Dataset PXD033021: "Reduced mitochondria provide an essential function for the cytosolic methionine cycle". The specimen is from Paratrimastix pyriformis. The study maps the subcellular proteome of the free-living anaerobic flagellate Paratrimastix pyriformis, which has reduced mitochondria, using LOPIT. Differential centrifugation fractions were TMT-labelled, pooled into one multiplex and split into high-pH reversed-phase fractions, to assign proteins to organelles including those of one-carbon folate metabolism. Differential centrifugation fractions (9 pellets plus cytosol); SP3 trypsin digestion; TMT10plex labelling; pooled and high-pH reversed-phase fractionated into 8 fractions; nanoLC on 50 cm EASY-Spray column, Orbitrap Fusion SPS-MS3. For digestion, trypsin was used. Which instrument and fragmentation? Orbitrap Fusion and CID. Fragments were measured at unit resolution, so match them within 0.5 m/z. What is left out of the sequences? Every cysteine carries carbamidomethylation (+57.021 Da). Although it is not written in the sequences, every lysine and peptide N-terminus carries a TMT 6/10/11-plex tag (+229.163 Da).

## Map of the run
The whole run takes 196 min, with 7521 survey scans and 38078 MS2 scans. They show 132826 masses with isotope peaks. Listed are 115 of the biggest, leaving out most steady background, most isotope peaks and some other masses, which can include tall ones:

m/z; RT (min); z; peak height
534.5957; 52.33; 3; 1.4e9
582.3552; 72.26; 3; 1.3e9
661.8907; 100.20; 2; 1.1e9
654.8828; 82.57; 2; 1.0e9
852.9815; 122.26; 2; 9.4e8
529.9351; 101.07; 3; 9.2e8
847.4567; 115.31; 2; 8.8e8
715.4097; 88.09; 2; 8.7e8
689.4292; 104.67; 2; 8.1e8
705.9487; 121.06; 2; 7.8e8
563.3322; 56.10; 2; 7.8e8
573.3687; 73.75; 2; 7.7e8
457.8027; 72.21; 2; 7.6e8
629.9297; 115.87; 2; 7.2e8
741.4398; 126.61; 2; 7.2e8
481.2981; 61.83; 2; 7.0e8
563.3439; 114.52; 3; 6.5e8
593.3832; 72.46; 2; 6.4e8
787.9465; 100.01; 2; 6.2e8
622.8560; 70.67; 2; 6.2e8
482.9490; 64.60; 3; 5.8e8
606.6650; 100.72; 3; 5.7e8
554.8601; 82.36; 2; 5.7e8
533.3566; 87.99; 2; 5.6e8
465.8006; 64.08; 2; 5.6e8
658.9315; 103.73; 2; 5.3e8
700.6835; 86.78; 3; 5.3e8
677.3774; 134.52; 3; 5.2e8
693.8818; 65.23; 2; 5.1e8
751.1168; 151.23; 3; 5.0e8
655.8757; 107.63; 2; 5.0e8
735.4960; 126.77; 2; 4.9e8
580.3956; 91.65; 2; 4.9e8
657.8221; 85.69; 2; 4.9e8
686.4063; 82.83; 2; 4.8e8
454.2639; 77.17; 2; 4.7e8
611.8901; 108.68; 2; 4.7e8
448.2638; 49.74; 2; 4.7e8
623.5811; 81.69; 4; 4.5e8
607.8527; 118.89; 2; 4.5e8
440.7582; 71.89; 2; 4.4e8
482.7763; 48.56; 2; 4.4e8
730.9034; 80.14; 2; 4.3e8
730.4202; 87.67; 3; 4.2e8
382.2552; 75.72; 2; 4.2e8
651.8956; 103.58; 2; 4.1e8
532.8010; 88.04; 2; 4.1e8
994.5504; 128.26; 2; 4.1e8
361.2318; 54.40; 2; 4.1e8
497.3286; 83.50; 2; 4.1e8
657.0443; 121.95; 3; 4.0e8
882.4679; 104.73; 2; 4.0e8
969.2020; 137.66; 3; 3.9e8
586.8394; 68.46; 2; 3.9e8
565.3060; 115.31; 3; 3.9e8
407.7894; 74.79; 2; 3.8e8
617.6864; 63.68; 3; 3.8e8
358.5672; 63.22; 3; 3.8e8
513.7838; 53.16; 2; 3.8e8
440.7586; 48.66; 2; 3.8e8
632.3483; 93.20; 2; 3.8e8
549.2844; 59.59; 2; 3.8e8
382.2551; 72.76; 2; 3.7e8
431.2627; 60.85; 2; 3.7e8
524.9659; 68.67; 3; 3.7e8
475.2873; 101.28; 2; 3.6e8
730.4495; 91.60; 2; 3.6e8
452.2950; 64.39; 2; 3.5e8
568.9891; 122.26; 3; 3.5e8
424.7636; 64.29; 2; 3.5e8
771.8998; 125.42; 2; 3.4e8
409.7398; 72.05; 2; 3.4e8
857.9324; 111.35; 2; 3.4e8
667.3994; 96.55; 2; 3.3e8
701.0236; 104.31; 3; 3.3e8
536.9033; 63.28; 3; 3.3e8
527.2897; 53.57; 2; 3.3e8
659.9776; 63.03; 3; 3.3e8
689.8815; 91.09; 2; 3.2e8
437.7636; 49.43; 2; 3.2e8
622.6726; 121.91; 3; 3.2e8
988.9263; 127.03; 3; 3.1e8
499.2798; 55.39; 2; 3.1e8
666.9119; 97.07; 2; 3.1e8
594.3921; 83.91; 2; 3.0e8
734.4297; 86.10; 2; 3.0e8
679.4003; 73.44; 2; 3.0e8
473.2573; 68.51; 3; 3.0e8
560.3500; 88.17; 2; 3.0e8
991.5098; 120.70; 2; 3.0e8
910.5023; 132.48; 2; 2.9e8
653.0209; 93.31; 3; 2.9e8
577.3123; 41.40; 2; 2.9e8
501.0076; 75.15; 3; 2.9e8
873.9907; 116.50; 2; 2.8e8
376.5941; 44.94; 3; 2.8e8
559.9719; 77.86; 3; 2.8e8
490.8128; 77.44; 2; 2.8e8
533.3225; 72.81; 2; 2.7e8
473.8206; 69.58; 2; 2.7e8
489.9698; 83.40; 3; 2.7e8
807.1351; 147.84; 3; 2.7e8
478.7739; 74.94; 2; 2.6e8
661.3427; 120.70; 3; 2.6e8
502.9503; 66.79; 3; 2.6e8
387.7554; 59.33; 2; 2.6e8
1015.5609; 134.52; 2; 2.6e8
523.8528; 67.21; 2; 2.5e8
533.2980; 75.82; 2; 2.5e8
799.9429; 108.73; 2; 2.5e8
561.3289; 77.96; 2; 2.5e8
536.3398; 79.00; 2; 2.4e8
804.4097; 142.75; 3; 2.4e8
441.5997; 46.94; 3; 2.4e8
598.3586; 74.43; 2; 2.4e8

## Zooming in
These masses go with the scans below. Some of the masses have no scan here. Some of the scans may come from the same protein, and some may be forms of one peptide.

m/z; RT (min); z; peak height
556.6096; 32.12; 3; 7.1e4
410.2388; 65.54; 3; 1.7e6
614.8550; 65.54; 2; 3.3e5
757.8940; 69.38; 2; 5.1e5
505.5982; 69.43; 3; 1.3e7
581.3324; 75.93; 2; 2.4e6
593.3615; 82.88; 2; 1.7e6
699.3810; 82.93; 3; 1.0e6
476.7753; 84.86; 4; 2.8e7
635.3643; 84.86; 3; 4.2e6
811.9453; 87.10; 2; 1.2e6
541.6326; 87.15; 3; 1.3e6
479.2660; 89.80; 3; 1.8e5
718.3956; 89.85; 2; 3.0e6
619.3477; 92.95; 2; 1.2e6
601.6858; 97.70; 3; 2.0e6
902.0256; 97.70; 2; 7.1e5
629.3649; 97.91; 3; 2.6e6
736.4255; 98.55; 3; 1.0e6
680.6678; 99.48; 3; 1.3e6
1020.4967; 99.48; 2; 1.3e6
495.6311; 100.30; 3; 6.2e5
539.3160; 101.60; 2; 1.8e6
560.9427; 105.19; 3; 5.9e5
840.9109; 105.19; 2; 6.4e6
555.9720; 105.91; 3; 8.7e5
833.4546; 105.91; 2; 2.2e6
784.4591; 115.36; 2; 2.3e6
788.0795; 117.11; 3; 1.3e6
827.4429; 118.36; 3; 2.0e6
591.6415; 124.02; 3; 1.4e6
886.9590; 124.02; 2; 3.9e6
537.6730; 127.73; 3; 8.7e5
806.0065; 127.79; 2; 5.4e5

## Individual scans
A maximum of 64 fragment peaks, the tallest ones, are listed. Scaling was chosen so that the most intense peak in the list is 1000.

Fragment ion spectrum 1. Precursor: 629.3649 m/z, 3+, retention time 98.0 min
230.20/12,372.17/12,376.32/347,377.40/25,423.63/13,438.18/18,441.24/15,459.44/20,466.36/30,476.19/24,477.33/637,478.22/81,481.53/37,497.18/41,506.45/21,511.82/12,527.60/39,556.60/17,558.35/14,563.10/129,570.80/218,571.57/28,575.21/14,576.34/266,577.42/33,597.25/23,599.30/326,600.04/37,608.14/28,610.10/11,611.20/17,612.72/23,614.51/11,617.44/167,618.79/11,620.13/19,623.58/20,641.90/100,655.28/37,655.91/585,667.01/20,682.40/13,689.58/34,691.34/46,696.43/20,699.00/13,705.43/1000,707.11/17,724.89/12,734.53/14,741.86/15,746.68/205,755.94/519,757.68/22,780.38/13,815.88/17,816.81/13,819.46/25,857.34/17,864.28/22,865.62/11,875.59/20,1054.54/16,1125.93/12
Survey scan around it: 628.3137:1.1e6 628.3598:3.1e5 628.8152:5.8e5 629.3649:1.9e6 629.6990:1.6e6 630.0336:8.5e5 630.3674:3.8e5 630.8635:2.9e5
Potential peptides:
- HVPAETFEGLVTK, probability 99%
Identified fragments: {"y(1)": 376.32, "y(1) M+1": 377.40, "b(2)": 466.36, "y(2)": 477.33, "y(2) M+1": 478.22, "b(7)(2+)": 506.45, "b(8)(2+)": 570.80, "y(3)": 576.34, "y(3) M+1": 577.42, "b(9)(2+)": 599.30, "b(4)-17": 617.44, "precursor-18(3+)": 623.58, "b(10)(2+)": 655.91, "y(4)": 689.58, "b(11)(2+)": 705.43, "y(5)": 746.68, "b(12)(2+)": 755.94, "y(6)": 875.59}

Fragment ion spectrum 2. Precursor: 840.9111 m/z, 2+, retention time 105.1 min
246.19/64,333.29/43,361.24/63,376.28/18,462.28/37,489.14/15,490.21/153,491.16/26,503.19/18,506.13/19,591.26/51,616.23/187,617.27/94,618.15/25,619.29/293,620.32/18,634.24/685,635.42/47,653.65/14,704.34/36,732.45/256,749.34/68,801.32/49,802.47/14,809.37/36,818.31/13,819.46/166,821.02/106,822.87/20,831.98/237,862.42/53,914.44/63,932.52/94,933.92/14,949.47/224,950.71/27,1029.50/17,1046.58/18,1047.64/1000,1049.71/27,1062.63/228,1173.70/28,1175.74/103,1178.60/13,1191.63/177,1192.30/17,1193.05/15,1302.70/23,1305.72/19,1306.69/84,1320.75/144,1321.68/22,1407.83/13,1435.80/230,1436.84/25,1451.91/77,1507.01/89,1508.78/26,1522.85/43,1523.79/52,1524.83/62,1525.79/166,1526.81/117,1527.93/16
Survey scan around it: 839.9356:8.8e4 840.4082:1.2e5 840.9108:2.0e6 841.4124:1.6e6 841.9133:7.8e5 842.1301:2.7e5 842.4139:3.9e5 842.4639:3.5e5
Potential peptides:
- MEEISLDQMEAR, probability 99%
Identified fragments: {"y(2)": 246.19, "a(1)": 333.29, "b(1)": 361.24, "a(2)": 462.28, "b(2)": 490.21, "b(2) M+1": 491.16, "a(3)": 591.26, "b(3)": 619.29, "b(3) M+1": 620.32, "y(5)": 634.24, "y(5) M+1": 635.42, "a(4)": 704.34, "b(4)": 732.45, "y(6)": 749.34, "b(5)-18": 801.32, "b(5)": 819.46, "precursor-18(2+)": 831.98, "y(7)": 862.42, "b(6)-18": 914.44, "b(6)": 932.52, "y(8)": 949.47, "b(7)": 1047.64, "y(9)": 1062.63, "y(10)-18": 1173.70, "b(8)": 1175.74, "y(10)": 1191.63, "y(11)-18": 1302.70, "b(9)": 1306.69, "y(11)": 1320.75, "y(11) M+1": 1321.68, "b(10)": 1435.80, "b(10) M+1": 1436.84}

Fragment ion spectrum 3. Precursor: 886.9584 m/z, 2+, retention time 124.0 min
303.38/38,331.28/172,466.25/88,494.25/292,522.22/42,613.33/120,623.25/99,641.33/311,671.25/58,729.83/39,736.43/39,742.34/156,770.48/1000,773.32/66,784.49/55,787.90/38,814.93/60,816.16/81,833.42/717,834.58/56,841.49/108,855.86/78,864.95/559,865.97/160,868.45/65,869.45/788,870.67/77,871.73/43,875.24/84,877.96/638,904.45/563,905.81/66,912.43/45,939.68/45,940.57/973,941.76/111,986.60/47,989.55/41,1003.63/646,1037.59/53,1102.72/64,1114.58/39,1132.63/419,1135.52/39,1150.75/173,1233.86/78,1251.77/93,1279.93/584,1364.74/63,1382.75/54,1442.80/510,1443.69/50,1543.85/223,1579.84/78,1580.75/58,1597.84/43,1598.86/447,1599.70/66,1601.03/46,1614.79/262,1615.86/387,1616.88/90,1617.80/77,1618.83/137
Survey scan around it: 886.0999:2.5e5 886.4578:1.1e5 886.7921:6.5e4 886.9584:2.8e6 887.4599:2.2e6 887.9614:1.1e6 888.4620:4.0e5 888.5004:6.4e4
Potential peptides:
- TYFEVAPLTMTDR, probability 99%
Identified fragments: {"a(1)": 303.38, "b(1)": 331.28, "a(2)": 466.25, "b(2)": 494.25, "y(4)": 522.22, "a(3)": 613.33, "y(5)": 623.25, "b(3)": 641.33, "y(6)": 736.43, "a(4)": 742.34, "b(4)": 770.48, "y(7)": 833.42, "y(7) M+1": 834.58, "a(5)": 841.49, "b(5)": 869.45, "precursor-18(2+)": 877.96, "y(8)": 904.45, "b(6)": 940.57, "b(6) M+1": 941.76, "y(9)-17": 986.60, "y(9)": 1003.63, "b(7)": 1037.59, "y(10)-18": 1114.58, "y(10)": 1132.63, "b(8)": 1150.75, "b(9)-18": 1233.86, "b(9)": 1251.77, "y(11)": 1279.93, "b(10)-18": 1364.74, "b(10)": 1382.75, "y(12)": 1442.80, "y(12) M+1": 1443.69, "b(12)": 1598.86, "b(12) M+1": 1599.70}

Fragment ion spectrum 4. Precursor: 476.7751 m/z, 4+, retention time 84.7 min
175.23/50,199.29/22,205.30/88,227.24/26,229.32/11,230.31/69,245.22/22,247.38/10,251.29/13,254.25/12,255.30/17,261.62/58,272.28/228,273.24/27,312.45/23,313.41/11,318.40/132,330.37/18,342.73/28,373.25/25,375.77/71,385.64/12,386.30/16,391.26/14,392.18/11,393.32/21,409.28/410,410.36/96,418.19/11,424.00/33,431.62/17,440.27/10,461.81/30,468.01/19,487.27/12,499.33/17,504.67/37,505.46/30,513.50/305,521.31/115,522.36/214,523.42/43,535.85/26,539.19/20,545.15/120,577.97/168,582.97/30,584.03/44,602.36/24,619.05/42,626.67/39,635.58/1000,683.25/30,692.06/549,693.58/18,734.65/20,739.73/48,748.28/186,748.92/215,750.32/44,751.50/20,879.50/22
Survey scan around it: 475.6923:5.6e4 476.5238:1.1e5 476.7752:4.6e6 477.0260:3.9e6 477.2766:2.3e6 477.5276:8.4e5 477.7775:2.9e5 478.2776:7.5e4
Potential peptides:
- YQFKEDLLHPR, probability 99%
Identified fragments: {"y(1)": 175.23, "y(3)(2+)": 205.30, "y(2)": 272.28, "y(5)(2+)": 318.40, "y(6)(2+)": 375.77, "b(1)": 393.32, "y(3)": 409.28, "y(3) M+1": 410.36, "b(4)(2+)": 513.50, "b(2)": 521.31, "y(4)": 522.36, "y(4) M+1": 523.42, "b(9)(3+)": 545.15, "b(5)(2+)": 577.97, "y(8)(2+)": 619.05, "b(6)(2+) or y(5)": 635.58, "b(7)(2+)": 692.06, "b(8)(2+)": 748.92, "y(7)": 879.50}

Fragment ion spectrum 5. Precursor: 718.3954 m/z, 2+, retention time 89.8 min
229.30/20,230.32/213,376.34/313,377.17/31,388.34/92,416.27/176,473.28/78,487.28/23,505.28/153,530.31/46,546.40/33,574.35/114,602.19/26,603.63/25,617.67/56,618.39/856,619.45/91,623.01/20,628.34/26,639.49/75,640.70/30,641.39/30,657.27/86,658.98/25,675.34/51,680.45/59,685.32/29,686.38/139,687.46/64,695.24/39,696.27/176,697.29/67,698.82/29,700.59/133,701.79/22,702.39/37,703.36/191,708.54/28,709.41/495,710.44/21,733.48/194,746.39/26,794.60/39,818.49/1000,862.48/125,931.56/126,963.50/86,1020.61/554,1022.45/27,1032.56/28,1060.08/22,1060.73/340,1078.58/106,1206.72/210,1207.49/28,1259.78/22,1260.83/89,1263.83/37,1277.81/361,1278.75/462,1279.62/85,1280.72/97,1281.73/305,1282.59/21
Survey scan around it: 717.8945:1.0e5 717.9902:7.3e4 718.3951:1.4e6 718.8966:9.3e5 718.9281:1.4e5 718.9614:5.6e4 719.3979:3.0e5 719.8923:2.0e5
Potential peptides:
- WGTEDIEK, probability 99%
Identified fragments: {"y(1)": 376.34, "y(1) M+1": 377.17, "a(1)": 388.34, "b(1)": 416.27, "b(2)": 473.28, "y(2)-18": 487.28, "y(2)": 505.28, "a(3)": 546.40, "b(3)": 574.35, "y(3)": 618.39, "y(3) M+1": 619.45, "b(4)-18": 685.32, "b(4)-17": 686.38, "b(4)-17 M+1": 687.46, "b(4)": 703.36, "precursor-18(2+)": 709.41, "y(4)": 733.48, "b(5)": 818.49, "y(5)": 862.48, "b(6)": 931.56, "y(6)": 963.50, "y(7)": 1020.61, "a(7)": 1032.56, "b(7)": 1060.73}

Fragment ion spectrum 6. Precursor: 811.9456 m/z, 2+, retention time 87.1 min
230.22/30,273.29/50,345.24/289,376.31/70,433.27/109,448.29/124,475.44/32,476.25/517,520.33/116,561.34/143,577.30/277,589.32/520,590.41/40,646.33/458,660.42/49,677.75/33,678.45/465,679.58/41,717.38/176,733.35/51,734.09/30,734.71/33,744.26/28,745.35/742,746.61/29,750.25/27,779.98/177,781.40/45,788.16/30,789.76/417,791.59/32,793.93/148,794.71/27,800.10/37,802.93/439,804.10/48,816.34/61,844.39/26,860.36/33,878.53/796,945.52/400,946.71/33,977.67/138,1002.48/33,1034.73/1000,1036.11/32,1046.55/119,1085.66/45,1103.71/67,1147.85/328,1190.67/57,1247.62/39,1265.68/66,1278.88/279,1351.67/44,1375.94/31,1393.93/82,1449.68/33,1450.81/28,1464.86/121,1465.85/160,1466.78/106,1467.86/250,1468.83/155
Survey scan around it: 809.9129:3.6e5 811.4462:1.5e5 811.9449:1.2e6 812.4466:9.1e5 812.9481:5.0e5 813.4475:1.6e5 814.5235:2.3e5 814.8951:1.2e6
Potential peptides:
- DMIGVAETGSGK, probability 99%
Identified fragments: {"b(1)": 345.24, "y(1)": 376.31, "y(2)": 433.27, "a(2)": 448.29, "b(2)": 476.25, "y(3)": 520.33, "a(3)": 561.34, "y(4)": 577.30, "b(3)": 589.32, "b(3) M+1": 590.41, "b(4)": 646.33, "y(5)-18": 660.42, "y(5)": 678.45, "y(5) M+1": 679.58, "a(5)": 717.38, "b(5)": 745.35, "precursor-18(2+)": 802.93, "b(6)": 816.34, "y(7)": 878.53, "b(7)": 945.52, "b(7) M+1": 946.71, "y(8)": 977.67, "y(9)": 1034.73, "b(8)": 1046.55, "b(9)-18": 1085.66, "b(9)": 1103.71, "y(10)": 1147.85, "b(10)": 1190.67, "b(11)": 1247.62, "y(11)": 1278.88}

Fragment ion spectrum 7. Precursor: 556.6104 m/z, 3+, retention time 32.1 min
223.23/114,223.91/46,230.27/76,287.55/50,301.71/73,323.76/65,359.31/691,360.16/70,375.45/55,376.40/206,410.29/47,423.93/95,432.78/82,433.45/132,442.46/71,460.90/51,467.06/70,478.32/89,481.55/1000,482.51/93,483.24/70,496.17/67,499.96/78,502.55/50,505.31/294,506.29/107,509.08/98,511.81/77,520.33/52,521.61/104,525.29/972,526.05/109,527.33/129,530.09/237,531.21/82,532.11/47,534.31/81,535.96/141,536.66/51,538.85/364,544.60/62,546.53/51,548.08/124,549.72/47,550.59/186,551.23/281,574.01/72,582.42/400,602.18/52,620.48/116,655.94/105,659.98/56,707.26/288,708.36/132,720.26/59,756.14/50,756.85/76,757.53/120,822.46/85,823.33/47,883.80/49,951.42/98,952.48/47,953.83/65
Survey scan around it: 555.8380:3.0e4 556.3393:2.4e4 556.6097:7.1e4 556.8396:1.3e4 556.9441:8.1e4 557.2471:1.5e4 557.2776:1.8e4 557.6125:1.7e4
Potential peptides:
- RSEDEDSDEK, probability 99%
Identified fragments: {"b(4)(2+)": 359.31, "y(1)": 376.40, "b(5)(2+)": 423.93, "b(6)(2+)": 481.55, "y(2)": 505.31, "y(2) M+1": 506.29, "precursor-18(3+)": 550.59, "b(8)(2+)": 582.42, "y(3)": 620.48, "y(4)": 707.26, "y(4) M+1": 708.36, "y(5)": 822.46, "y(5) M+1": 823.33, "y(6)": 951.42, "y(6) M+1": 952.48}

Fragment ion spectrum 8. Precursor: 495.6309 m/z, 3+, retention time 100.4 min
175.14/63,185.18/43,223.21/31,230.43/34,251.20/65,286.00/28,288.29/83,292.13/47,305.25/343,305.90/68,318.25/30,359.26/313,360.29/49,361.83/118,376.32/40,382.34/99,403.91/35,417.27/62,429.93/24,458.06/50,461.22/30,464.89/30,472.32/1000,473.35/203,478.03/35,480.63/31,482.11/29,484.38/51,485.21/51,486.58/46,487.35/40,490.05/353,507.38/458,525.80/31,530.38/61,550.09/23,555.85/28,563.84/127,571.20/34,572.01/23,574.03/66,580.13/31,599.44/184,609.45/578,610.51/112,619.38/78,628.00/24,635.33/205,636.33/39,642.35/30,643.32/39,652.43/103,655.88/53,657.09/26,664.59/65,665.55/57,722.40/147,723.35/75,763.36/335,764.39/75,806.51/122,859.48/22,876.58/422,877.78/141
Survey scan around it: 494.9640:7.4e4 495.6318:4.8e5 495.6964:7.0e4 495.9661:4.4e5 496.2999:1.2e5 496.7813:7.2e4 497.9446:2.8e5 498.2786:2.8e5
Potential peptides:
- IEYQLHLALR, probability 99%
Identified fragments: {"y(1)": 175.14, "y(2)": 288.29, "y(5)(2+)": 305.25, "y(3)": 359.26, "y(3) M+1": 360.29, "y(6)(2+)": 361.83, "b(4)(2+)": 382.34, "y(4) or b(2)": 472.32, "precursor-18(3+)": 490.05, "y(8)(2+) or b(6)(2+)": 507.38, "b(7)(2+)": 563.84, "b(8)(2+)": 599.44, "y(5)": 609.45, "y(5) M+1": 610.51, "b(3)": 635.33, "b(3) M+1": 636.33, "y(6)": 722.40, "y(6) M+1": 723.35, "b(4)": 763.36, "b(4) M+1": 764.39, "b(5)": 876.58}

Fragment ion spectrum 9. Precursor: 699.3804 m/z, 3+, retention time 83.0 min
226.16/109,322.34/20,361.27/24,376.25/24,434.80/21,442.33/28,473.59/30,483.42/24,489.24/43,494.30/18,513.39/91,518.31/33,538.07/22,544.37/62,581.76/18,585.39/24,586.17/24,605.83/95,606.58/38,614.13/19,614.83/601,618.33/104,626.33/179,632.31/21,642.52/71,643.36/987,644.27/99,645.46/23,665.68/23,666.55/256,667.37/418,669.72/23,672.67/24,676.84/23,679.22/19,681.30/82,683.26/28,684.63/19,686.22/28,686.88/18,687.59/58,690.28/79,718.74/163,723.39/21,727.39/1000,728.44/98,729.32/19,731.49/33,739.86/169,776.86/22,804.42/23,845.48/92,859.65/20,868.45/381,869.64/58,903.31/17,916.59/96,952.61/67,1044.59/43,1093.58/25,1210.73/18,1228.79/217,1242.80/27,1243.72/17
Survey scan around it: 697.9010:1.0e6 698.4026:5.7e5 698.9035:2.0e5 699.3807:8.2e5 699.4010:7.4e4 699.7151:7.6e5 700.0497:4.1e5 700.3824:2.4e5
Potential peptides:
- ATAAVPQPSQANIEQSVR, probability 99%
Identified fragments: {"y(3)": 361.27, "y(4)": 489.24, "b(4)": 544.37, "y(11)-18(2+)": 605.83, "y(11)(2+)": 614.83, "y(5)": 618.33, "b(11)(2+)": 626.33, "b(5)": 643.36, "b(5) M+1": 644.27, "y(13)-18(2+) or y(13)-17(2+)": 718.74, "y(13)(2+)": 727.39, "y(6)": 731.49, "b(13)(2+)": 739.86, "y(14)(2+)": 776.86, "y(7)": 845.48, "b(15)-18(2+)": 859.65, "b(7) or b(15)(2+)": 868.45, "y(8)": 916.59, "b(17)-18(2+)": 952.61, "y(9)": 1044.59, "y(11)": 1228.79}

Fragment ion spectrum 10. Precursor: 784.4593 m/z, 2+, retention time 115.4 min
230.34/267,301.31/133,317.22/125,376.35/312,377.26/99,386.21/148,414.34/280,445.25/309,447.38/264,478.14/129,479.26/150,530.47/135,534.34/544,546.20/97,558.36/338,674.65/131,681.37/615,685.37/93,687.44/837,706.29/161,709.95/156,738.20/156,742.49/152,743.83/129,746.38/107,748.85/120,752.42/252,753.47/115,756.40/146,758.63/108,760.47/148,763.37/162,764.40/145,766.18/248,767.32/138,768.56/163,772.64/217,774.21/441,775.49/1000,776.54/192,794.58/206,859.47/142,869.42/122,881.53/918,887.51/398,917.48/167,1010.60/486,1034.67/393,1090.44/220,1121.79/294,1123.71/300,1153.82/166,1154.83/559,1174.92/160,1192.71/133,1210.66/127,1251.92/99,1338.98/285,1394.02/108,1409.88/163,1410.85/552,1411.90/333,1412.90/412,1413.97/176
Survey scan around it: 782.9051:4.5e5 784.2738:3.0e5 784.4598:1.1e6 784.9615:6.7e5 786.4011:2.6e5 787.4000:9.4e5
Potential peptides:
- SQLESLFSAK, probability 99%
Identified fragments: {"b(1)": 317.22, "y(1)": 376.35, "y(1) M+1": 377.26, "b(2)": 445.25, "y(2)": 447.38, "a(3)": 530.47, "y(3)": 534.34, "b(3)": 558.36, "y(4)": 681.37, "b(4)": 687.44, "b(5)-18": 756.40, "precursor-18(2+)": 775.49, "y(5)": 794.58, "y(6)": 881.53, "b(6)": 887.51, "y(7)": 1010.60, "b(7)": 1034.67, "y(8)": 1123.71, "b(9)": 1192.71}

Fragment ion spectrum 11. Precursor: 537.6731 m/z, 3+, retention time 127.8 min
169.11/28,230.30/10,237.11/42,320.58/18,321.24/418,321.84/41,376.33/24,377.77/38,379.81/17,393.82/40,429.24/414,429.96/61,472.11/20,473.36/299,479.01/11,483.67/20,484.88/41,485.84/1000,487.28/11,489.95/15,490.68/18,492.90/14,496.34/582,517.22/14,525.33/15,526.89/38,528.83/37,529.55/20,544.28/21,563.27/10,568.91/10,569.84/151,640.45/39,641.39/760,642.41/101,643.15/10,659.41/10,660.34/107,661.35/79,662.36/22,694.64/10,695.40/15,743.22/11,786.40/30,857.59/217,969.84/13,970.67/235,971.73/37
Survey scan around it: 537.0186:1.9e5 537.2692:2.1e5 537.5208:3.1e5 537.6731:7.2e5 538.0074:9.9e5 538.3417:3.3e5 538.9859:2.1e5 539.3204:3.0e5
Potential peptides:
- SLVWAALPAPK, probability 99%
Identified fragments: {"y(2)(2+)": 237.11, "y(4)(2+)": 321.24, "y(1)": 376.33, "y(5)(2+)": 377.77, "b(5)(2+)": 393.82, "b(6)(2+)": 429.24, "y(2)": 473.36, "b(7)(2+)": 485.84, "b(3)": 529.55, "y(3)": 544.28, "b(9)(2+)": 569.84, "y(4)": 641.39, "y(4) M+1": 642.41, "b(5)": 786.40, "b(6)": 857.59, "b(7)": 970.67, "b(7) M+1": 971.73}

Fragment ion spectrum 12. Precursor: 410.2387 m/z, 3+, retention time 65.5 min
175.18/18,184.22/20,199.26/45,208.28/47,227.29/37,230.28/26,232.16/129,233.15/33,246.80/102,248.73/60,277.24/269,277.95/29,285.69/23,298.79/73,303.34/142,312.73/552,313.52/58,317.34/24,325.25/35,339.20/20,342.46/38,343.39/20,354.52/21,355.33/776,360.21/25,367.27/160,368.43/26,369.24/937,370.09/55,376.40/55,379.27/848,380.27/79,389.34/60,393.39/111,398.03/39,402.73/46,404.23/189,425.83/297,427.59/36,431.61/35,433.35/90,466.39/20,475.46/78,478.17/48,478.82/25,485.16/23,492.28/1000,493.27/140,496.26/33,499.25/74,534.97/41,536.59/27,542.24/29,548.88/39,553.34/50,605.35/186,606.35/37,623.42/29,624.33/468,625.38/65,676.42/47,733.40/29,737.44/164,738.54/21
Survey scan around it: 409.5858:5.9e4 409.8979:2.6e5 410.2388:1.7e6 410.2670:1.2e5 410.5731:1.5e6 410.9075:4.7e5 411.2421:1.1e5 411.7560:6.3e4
Potential peptides:
- HEGAILFGR, probability 99%
Identified fragments: {"y(1)": 175.18, "y(2)": 232.16, "y(4)(2+)": 246.80, "b(3)(2+)": 277.24, "y(5)(2+)": 303.34, "b(4)(2+)": 312.73, "a(1)": 339.20, "b(1) or y(7)(2+)": 367.27, "b(5)(2+)": 369.24, "y(3)": 379.27, "y(3) M+1": 380.27, "precursor-18(3+)": 404.23, "b(6)(2+)": 425.83, "y(4)": 492.28, "y(4) M+1": 493.27, "b(2)": 496.26, "b(3)": 553.34, "y(5)": 605.35, "b(4)": 624.33, "b(4) M+1": 625.38, "y(6)": 676.42, "y(7)": 733.40, "b(5)": 737.44, "b(5) M+1": 738.54}

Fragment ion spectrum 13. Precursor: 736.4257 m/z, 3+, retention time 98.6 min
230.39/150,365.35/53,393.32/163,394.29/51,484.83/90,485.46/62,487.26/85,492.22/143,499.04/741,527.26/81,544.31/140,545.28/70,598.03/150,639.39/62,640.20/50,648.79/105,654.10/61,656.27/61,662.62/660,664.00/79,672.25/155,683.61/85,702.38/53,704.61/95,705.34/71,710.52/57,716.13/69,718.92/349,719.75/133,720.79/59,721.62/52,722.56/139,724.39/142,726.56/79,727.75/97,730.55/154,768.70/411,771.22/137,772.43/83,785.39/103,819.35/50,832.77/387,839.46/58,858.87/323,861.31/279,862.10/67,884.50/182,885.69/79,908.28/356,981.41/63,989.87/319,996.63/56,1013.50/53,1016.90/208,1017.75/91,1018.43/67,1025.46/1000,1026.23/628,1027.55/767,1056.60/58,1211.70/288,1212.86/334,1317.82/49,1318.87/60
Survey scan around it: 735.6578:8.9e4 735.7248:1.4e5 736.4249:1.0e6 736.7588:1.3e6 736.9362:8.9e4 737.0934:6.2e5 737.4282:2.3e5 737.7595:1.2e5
Potential peptides:
- YVFKPTEIVQGPSQR, probability 99%
Identified fragments: {"a(1)": 365.35, "b(1)": 393.32, "b(1) M+1": 394.29, "y(4)": 487.26, "b(2)": 492.22, "b(4)(2+)": 499.04, "y(5)-17": 527.26, "y(5)": 544.31, "b(6)(2+) or y(11)-17(2+)": 598.03, "b(3)": 639.39, "b(7)(2+)": 662.62, "y(6)": 672.25, "b(8)(2+)": 718.92, "precursor-18(3+)": 730.55, "b(9)(2+)": 768.70, "y(7)": 771.22, "y(12)(2+)": 785.39, "b(10)(2+)": 832.77, "y(13)(2+)": 858.87, "b(11)(2+)": 861.31, "y(8)": 884.50, "y(8) M+1": 885.69, "y(14)(2+)": 908.28, "b(4)": 996.63, "y(9)": 1013.50, "b(14)(2+)": 1016.90, "y(11)": 1211.70}

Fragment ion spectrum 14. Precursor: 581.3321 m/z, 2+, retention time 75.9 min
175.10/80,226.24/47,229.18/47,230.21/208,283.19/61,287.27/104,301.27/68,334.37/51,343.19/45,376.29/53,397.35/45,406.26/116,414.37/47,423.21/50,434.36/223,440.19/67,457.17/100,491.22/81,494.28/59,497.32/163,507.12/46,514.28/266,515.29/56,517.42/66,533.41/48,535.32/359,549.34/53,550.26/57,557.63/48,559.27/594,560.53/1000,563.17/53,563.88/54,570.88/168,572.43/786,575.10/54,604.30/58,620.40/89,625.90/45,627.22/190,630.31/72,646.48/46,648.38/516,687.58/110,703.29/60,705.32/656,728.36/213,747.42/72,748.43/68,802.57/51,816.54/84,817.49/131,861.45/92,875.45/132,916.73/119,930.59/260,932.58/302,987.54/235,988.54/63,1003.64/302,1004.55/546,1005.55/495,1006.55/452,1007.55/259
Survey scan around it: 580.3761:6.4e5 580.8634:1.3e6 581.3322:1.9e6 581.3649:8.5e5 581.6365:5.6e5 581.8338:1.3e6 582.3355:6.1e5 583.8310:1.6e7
Potential peptides:
- GFTLGPQGR, probability 99%
Identified fragments: {"y(1)": 175.10, "y(4)(2+)": 229.18, "b(1)": 287.27, "y(3)-17": 343.19, "a(2)": 406.26, "b(2)": 434.36, "y(4)-17": 440.19, "y(4)": 457.17, "y(5)-17": 497.32, "y(5)": 514.28, "y(5) M+1": 515.29, "b(3)-18": 517.42, "b(3)": 535.32, "precursor-18(2+)": 572.43, "a(4)": 620.40, "y(6)": 627.22, "b(4)-18": 630.31, "b(4)": 648.38, "b(5)": 705.32, "y(7)": 728.36, "b(6)": 802.57, "y(8)": 875.45, "b(7)": 930.59, "b(8)": 987.54, "b(8) M+1": 988.54}

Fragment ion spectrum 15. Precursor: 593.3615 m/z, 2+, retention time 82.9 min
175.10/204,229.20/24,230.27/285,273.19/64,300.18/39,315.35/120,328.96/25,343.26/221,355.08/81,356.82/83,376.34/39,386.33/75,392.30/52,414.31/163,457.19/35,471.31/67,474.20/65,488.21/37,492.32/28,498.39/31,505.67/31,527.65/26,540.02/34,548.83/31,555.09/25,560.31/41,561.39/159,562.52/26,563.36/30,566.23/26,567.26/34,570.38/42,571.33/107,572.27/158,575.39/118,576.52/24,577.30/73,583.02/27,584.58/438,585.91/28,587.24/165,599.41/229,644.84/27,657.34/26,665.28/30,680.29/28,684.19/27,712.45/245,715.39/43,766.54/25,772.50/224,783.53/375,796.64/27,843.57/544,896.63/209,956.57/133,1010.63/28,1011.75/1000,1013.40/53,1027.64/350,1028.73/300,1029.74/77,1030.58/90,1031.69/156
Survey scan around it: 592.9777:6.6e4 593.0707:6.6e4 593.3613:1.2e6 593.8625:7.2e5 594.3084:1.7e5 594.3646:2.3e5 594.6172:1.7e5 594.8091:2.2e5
Potential peptides:
- LAGQIAIDR, probability 99%
Identified fragments: {"y(1)": 175.10, "y(2)-17": 273.19, "a(1)": 315.35, "b(1)": 343.26, "b(2)": 414.31, "y(4)-17": 457.19, "b(3)": 471.31, "y(4)": 474.20, "y(5)-17": 570.38, "precursor-18(2+)": 584.58, "y(5)": 587.24, "b(4)": 599.41, "b(5)": 712.45, "y(6)": 715.39, "b(6)-17": 766.54, "y(7)": 772.50, "b(6)": 783.53, "y(8)": 843.57, "b(7)": 896.63, "b(8)": 1011.75}

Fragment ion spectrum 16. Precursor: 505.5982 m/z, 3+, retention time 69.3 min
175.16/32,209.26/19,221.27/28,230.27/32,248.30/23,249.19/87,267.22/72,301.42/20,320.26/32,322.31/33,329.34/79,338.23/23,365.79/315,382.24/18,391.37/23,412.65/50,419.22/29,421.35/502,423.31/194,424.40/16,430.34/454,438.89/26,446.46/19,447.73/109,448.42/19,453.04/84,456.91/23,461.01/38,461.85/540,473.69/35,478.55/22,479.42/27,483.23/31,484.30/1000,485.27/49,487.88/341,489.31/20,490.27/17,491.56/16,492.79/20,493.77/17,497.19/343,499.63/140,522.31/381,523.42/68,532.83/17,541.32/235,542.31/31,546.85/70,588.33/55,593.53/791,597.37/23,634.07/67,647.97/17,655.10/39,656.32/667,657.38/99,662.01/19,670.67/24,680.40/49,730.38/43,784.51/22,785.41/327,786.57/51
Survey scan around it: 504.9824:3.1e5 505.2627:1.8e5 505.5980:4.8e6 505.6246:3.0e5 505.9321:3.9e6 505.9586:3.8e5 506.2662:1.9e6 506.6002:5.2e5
Potential peptides:
- VPDDEHAVTFR, probability 99%
Identified fragments: {"y(1)": 175.16, "y(2)": 322.31, "b(1)": 329.34, "y(6)(2+)": 365.79, "y(3)": 423.31, "y(3) M+1": 424.40, "y(7)(2+)": 430.34, "b(6)-18(2+)": 453.04, "b(6)(2+)": 461.85, "y(8)(2+)": 487.88, "b(7)(2+)": 497.19, "precursor-18(3+)": 499.63, "y(4)": 522.31, "b(3)": 541.32, "b(3) M+1": 542.31, "b(8)(2+)": 546.85, "y(10)(2+) or y(5)": 593.53, "b(9)(2+)": 597.37, "b(4)": 656.32, "b(4) M+1": 657.38, "y(6)": 730.38, "b(5)": 785.41, "b(5) M+1": 786.57}

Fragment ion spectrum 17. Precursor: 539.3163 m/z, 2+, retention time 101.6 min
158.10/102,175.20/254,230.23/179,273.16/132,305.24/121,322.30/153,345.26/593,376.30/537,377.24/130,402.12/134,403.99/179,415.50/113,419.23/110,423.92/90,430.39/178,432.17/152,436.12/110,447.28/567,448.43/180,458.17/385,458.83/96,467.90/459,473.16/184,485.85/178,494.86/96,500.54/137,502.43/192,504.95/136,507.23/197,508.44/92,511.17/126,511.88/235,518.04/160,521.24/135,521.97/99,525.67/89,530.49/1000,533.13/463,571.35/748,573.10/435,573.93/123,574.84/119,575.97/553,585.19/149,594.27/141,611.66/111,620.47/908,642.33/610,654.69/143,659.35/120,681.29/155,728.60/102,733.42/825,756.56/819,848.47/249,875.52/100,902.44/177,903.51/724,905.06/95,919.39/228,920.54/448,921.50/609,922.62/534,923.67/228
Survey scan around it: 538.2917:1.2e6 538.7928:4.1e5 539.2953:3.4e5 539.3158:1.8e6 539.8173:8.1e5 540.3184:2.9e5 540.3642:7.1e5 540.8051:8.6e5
Potential peptides:
- DLLANFR, probability 99%
Identified fragments: {"y(1)-17": 158.10, "y(1)": 175.20, "y(2)-17": 305.24, "y(2)": 322.30, "b(1)": 345.26, "y(3)-17": 419.23, "a(2)": 430.39, "y(3)": 436.12, "b(2)": 458.17, "y(4)": 507.23, "precursor-18(2+)": 530.49, "b(3)": 571.35, "y(5)": 620.47, "b(4)": 642.33, "y(6)": 733.42, "b(5)": 756.56, "b(6)": 903.51}

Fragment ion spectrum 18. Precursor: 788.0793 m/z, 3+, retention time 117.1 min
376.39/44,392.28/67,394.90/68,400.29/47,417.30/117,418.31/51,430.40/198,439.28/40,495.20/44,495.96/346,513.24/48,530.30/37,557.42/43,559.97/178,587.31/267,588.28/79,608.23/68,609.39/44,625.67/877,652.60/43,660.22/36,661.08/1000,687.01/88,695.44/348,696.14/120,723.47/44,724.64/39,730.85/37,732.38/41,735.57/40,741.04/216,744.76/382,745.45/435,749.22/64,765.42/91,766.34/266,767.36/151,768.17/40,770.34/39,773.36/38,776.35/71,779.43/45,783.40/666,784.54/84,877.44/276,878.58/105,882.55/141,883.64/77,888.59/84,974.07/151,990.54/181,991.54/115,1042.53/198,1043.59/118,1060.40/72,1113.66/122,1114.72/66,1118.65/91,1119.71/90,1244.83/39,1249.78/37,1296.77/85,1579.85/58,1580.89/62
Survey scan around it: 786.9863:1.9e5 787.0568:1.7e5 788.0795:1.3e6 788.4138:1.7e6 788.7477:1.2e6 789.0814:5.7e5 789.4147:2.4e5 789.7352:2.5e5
Potential peptides:
- YTNPTAIQMACVPVGLQNR, probability 99%
Identified fragments: {"y(7)(2+)": 392.28, "y(3)": 417.30, "b(7)(2+)": 495.96, "y(4)": 530.30, "y(10)(2+)": 557.42, "b(8)(2+)": 559.97, "y(5)": 587.31, "y(5) M+1": 588.28, "b(3)": 608.23, "b(9)(2+)": 625.67, "b(10)(2+)": 661.08, "y(12)(2+)": 687.01, "b(11)(2+)": 741.04, "y(7)-18": 765.42, "y(7)-17": 766.34, "y(7)-17 M+1": 767.36, "y(7)": 783.40, "y(7) M+1": 784.54, "b(6)": 877.44, "b(6) M+1": 878.58, "y(8)": 882.55, "y(8) M+1": 883.64, "b(14)(2+)": 888.59, "b(7)": 990.54, "b(7) M+1": 991.54, "y(9)": 1042.53, "y(9) M+1": 1043.59, "y(10)": 1113.66, "y(10) M+1": 1114.72, "b(8)": 1118.65, "b(9)": 1249.78, "b(12)": 1579.85, "b(12) M+1": 1580.89}

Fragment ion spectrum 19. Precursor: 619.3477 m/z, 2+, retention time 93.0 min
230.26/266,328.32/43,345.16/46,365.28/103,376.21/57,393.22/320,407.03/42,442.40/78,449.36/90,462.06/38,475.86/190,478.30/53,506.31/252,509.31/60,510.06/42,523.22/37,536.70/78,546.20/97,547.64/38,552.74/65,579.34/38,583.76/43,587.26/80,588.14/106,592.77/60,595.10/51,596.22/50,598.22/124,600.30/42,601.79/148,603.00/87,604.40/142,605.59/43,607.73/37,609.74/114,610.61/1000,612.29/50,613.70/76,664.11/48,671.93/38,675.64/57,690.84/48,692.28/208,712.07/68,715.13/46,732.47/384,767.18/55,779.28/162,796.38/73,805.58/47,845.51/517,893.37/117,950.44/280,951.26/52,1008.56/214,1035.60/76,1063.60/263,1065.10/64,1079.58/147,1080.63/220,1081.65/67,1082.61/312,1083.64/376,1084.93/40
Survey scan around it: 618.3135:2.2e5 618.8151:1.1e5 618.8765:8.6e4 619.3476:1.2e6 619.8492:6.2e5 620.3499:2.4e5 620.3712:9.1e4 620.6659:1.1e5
Potential peptides:
- YIWSNGIR, probability 99%
Identified fragments: {"y(4)(2+)": 230.26, "y(3)": 345.16, "a(1)": 365.28, "b(1)": 393.22, "a(2)": 478.30, "b(2)": 506.31, "y(5)": 546.20, "precursor-18(2+)": 610.61, "b(3)": 692.28, "y(6)": 732.47, "b(4)": 779.28, "y(7)": 845.51, "b(5)": 893.37, "b(6)": 950.44, "b(6) M+1": 951.26, "a(7)": 1035.60, "b(7)": 1063.60}

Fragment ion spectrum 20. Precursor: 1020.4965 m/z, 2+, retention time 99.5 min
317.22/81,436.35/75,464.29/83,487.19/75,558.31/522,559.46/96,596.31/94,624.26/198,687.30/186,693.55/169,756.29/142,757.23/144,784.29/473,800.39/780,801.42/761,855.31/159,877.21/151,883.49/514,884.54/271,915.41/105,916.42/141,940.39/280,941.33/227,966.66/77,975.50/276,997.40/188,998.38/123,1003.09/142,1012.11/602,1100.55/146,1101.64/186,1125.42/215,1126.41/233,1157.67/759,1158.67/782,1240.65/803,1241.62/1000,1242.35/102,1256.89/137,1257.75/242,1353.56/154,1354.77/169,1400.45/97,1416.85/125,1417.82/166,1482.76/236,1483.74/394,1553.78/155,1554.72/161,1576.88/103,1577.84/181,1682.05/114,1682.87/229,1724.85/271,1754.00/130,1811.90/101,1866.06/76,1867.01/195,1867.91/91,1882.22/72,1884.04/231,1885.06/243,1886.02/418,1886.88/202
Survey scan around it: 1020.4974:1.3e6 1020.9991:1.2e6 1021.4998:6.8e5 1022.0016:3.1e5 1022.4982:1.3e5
Potential peptides:
- SFCCVGGQDIEAQALR, probability 99%
Identified fragments: {"b(1)": 317.22, "a(2)": 436.35, "b(2)": 464.29, "y(4)": 487.19, "y(5)": 558.31, "y(5) M+1": 559.46, "a(3)": 596.31, "b(3)": 624.26, "y(6)": 687.30, "a(4)": 756.29, "b(4)": 784.29, "y(7)": 800.39, "a(5)": 855.31, "b(5)": 883.49, "b(5) M+1": 884.54, "y(8)": 915.41, "b(6)": 940.39, "b(7)": 997.40, "b(7) M+1": 998.38, "y(10)": 1100.55, "b(8)": 1125.42, "y(11)": 1157.67, "b(9)": 1240.65, "b(10)": 1353.56, "y(13)": 1416.85, "b(11)": 1482.76, "b(12)": 1553.78, "b(12) M+1": 1554.72, "y(14)": 1576.88, "b(15)": 1866.06}

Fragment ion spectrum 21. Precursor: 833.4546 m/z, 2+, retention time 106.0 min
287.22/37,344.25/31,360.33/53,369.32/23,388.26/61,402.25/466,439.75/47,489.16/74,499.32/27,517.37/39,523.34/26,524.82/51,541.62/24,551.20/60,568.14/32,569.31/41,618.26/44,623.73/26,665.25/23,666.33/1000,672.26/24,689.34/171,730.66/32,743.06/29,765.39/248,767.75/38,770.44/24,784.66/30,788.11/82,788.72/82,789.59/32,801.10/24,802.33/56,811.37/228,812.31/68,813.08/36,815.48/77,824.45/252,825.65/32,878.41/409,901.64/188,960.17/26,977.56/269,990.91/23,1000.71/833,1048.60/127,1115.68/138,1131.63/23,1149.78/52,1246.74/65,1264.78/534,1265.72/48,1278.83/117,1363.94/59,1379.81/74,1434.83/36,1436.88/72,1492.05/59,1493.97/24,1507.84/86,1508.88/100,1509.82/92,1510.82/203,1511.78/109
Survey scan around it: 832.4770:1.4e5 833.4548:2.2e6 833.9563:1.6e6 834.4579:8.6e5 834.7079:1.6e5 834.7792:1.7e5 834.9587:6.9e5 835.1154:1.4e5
Potential peptides:
- GTYDVLVATDVAGR, probability 99%
Identified fragments: {"b(1)": 287.22, "a(2)": 360.33, "b(2)": 388.26, "y(4)": 402.25, "y(5)-18": 499.32, "y(5)": 517.37, "a(3)": 523.34, "b(3)": 551.20, "y(6)": 618.26, "b(4)": 666.33, "y(7)-17": 672.26, "y(7)": 689.34, "b(5)": 765.39, "y(8)-18": 770.44, "y(8)": 788.72, "y(8) M+1": 789.59, "precursor-18(2+)": 824.45, "b(6)": 878.41, "y(9)": 901.64, "b(7)": 977.56, "y(10)": 1000.71, "b(8)": 1048.60, "y(11)": 1115.68, "b(9)-18": 1131.63, "b(9)": 1149.78, "b(10)-18": 1246.74, "b(10)": 1264.78, "b(10) M+1": 1265.72, "y(12)": 1278.83, "b(11)": 1363.94, "y(13)": 1379.81, "b(12)": 1434.83}

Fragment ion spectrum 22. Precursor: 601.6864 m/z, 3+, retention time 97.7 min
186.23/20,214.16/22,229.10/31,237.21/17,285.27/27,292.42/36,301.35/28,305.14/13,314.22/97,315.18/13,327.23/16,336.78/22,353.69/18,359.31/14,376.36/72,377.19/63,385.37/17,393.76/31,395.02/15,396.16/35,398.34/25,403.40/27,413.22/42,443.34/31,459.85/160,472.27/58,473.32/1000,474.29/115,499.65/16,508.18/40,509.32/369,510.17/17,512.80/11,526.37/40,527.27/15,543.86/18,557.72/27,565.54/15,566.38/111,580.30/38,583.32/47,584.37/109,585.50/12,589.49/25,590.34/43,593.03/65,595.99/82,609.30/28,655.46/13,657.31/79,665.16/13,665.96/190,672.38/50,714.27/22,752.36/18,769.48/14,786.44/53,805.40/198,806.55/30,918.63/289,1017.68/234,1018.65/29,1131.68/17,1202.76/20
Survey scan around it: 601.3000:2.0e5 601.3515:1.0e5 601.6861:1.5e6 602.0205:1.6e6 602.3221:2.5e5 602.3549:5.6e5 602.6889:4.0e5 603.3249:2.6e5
Potential peptides:
- YDTPVLVNAQPK, probability 99%
Identified fragments: {"y(3)(2+)": 301.35, "y(4)(2+)": 336.78, "y(1)": 376.36, "y(5)(2+)": 393.76, "y(6)(2+)": 443.34, "b(6)(2+)": 459.85, "y(2)": 473.32, "y(2) M+1": 474.29, "b(2)": 508.18, "b(7)(2+)": 509.32, "b(8)(2+)": 566.38, "y(3)-18": 583.32, "y(3)-17": 584.37, "y(3)-17 M+1": 585.50, "precursor-18(3+)": 595.99, "b(3)": 609.30, "b(10)(2+)": 665.96, "y(4)": 672.38, "b(11)(2+)": 714.27, "y(5)": 786.44, "b(5)": 805.40, "b(5) M+1": 806.55, "b(6)": 918.63, "b(7)": 1017.68, "b(7) M+1": 1018.65}

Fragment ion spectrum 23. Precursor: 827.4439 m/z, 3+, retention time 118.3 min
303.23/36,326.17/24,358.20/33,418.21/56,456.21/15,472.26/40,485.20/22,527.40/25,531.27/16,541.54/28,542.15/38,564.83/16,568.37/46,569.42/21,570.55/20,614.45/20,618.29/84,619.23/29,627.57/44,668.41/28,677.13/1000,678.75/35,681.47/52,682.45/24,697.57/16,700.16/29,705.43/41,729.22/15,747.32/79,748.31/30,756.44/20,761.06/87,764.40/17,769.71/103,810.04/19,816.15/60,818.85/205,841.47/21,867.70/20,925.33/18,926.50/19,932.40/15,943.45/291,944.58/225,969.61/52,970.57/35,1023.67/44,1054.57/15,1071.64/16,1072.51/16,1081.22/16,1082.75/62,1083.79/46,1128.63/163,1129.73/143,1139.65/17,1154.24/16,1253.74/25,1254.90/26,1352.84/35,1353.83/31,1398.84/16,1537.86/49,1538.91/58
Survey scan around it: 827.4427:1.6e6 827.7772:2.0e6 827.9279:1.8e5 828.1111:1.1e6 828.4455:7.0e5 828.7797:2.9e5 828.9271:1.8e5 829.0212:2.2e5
Potential peptides:
- QPILCQIGNVGQPVESIDQR, probability 99%
Identified fragments: {"y(2)": 303.23, "b(1)": 358.20, "y(3)": 418.21, "y(8)(2+)": 472.26, "y(4)": 531.27, "b(3)": 568.37, "b(3) M+1": 569.42, "y(5)": 618.29, "y(5) M+1": 619.23, "b(10)(2+)": 677.13, "b(4)": 681.47, "b(4) M+1": 682.45, "y(13)(2+)": 700.16, "b(11)(2+)": 705.43, "y(14)(2+)": 756.44, "b(12)(2+)": 769.71, "b(5)": 841.47, "y(8)": 943.45, "b(6)": 969.61, "b(6) M+1": 970.57, "b(7)": 1082.75, "b(7) M+1": 1083.79, "y(10)": 1128.63, "y(10) M+1": 1129.73, "b(8)": 1139.65, "b(9)": 1253.74, "b(10)": 1352.84, "b(10) M+1": 1353.83, "b(12)": 1537.86, "b(12) M+1": 1538.91}

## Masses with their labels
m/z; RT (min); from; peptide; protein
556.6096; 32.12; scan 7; RSEDEDSDEK; DNA repair protein RAD50 (A0ABQ8UTX3)
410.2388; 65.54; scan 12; HEGAILFGR; RNA helicase (A0ABQ8UFG0)
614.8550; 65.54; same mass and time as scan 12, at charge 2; HEGAILFGR; RNA helicase (A0ABQ8UFG0)
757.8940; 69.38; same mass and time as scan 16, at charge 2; VPDDEHAVTFR; ABC transporter F family member 3 (A0ABQ8UMK5)
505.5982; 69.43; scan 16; VPDDEHAVTFR; ABC transporter F family member 3 (A0ABQ8UMK5)
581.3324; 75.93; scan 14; GFTLGPQGR; Zinc finger protein (A0ABQ8UVP6)
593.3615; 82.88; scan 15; LAGQIAIDR; Kinesin-like protein (A0ABQ8UFJ9)
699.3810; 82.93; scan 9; ATAAVPQPSQANIEQSVR; ABC transporter F family member 3 (A0ABQ8UMK5)
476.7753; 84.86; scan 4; YQFKEDLLHPR; 40S ribosomal protein S27 (A0ABQ8UUK6)
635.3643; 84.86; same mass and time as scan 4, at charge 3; YQFKEDLLHPR; 40S ribosomal protein S27 (A0ABQ8UUK6)
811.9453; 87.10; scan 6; DMIGVAETGSGK; RNA helicase (A0ABQ8UFG0)
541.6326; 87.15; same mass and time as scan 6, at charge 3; DMIGVAETGSGK; RNA helicase (A0ABQ8UFG0)
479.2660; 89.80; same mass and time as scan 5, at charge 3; WGTEDIEK; Kinesin-like protein (A0ABQ8UFJ9)
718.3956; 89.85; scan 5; WGTEDIEK; Kinesin-like protein (A0ABQ8UFJ9)
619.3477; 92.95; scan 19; YIWSNGIR; DNA repair protein RAD50 (A0ABQ8UTX3)
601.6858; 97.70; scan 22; YDTPVLVNAQPK; RNA helicase (A0ABQ8UFG0)
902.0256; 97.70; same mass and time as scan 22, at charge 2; YDTPVLVNAQPK; RNA helicase (A0ABQ8UFG0)
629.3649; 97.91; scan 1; HVPAETFEGLVTK; DNA repair protein RAD50 (A0ABQ8UTX3)
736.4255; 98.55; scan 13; YVFKPTEIVQGPSQR; Kinesin-like protein (A0ABQ8UFJ9)
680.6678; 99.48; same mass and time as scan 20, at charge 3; SFCCVGGQDIEAQALR; RNA helicase (A0ABQ8UFG0)
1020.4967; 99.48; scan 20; SFCCVGGQDIEAQALR; RNA helicase (A0ABQ8UFG0)
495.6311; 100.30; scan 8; IEYQLHLALR; Zinc finger protein (A0ABQ8UVP6)
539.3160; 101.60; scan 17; DLLANFR; Zinc finger protein (A0ABQ8UVP6)
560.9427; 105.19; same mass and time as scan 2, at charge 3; MEEISLDQMEAR; ABC transporter F family member 3 (A0ABQ8UMK5)
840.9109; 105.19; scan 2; MEEISLDQMEAR; ABC transporter F family member 3 (A0ABQ8UMK5)
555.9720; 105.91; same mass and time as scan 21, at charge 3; GTYDVLVATDVAGR; RNA helicase (A0ABQ8UFG0)
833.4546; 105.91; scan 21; GTYDVLVATDVAGR; RNA helicase (A0ABQ8UFG0)
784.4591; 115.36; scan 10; SQLESLFSAK; RNA helicase (A0ABQ8UFG0)
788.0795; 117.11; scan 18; YTNPTAIQMACVPVGLQNR; RNA helicase (A0ABQ8UFG0)
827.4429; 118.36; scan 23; QPILCQIGNVGQPVESIDQR; RNA helicase (A0ABQ8UFG0)
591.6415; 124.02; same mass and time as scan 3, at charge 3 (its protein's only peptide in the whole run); TYFEVAPLTMTDR; Ammonium transporter Rh type B (A0ABQ8UXI0) (rests on one peptide)
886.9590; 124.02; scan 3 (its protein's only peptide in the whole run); TYFEVAPLTMTDR; Ammonium transporter Rh type B (A0ABQ8UXI0) (rests on one peptide)
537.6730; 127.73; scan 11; SLVWAALPAPK; Kinesin-like protein (A0ABQ8UFJ9)
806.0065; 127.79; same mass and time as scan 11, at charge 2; SLVWAALPAPK; Kinesin-like protein (A0ABQ8UFJ9)

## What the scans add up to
- Scans 1, 7 and 19: 3 peptides of DNA repair protein RAD50 (PAPYR_561, A0ABQ8UTX3). These scans cover residues 105-112, 126-135 and 142-154 of its 819 residues.
- Scans 2, 9 and 16: 3 peptides of ABC transporter F family member 3 (PAPYR_3759, A0ABQ8UMK5). These scans cover residues 11-28, 333-344 and 509-519 of its 754 residues.
- Scans 5, 11, 13 and 15: 4 peptides of Kinesin-like protein (PAPYR_8701, A0ABQ8UFJ9). These scans cover residues 719-729, 800-807, 853-861 and 923-937 of its 988 residues.
- Scans 6, 10, 12, 18, 20, 21, 22 and 23: 8 peptides of RNA helicase (PAPYR_7785, A0ABQ8UFG0). These scans cover residues 193-201, 484-514, 572-587, 720-739, 905-918, 1052-1063 and 1266-1275 of its 1278 residues.
- Scans 8, 14 and 17: 3 peptides of Zinc finger protein (PAPYR_435, A0ABQ8UVP6). These scans cover residues 28-37, 90-98 and 890-896 of its 1076 residues.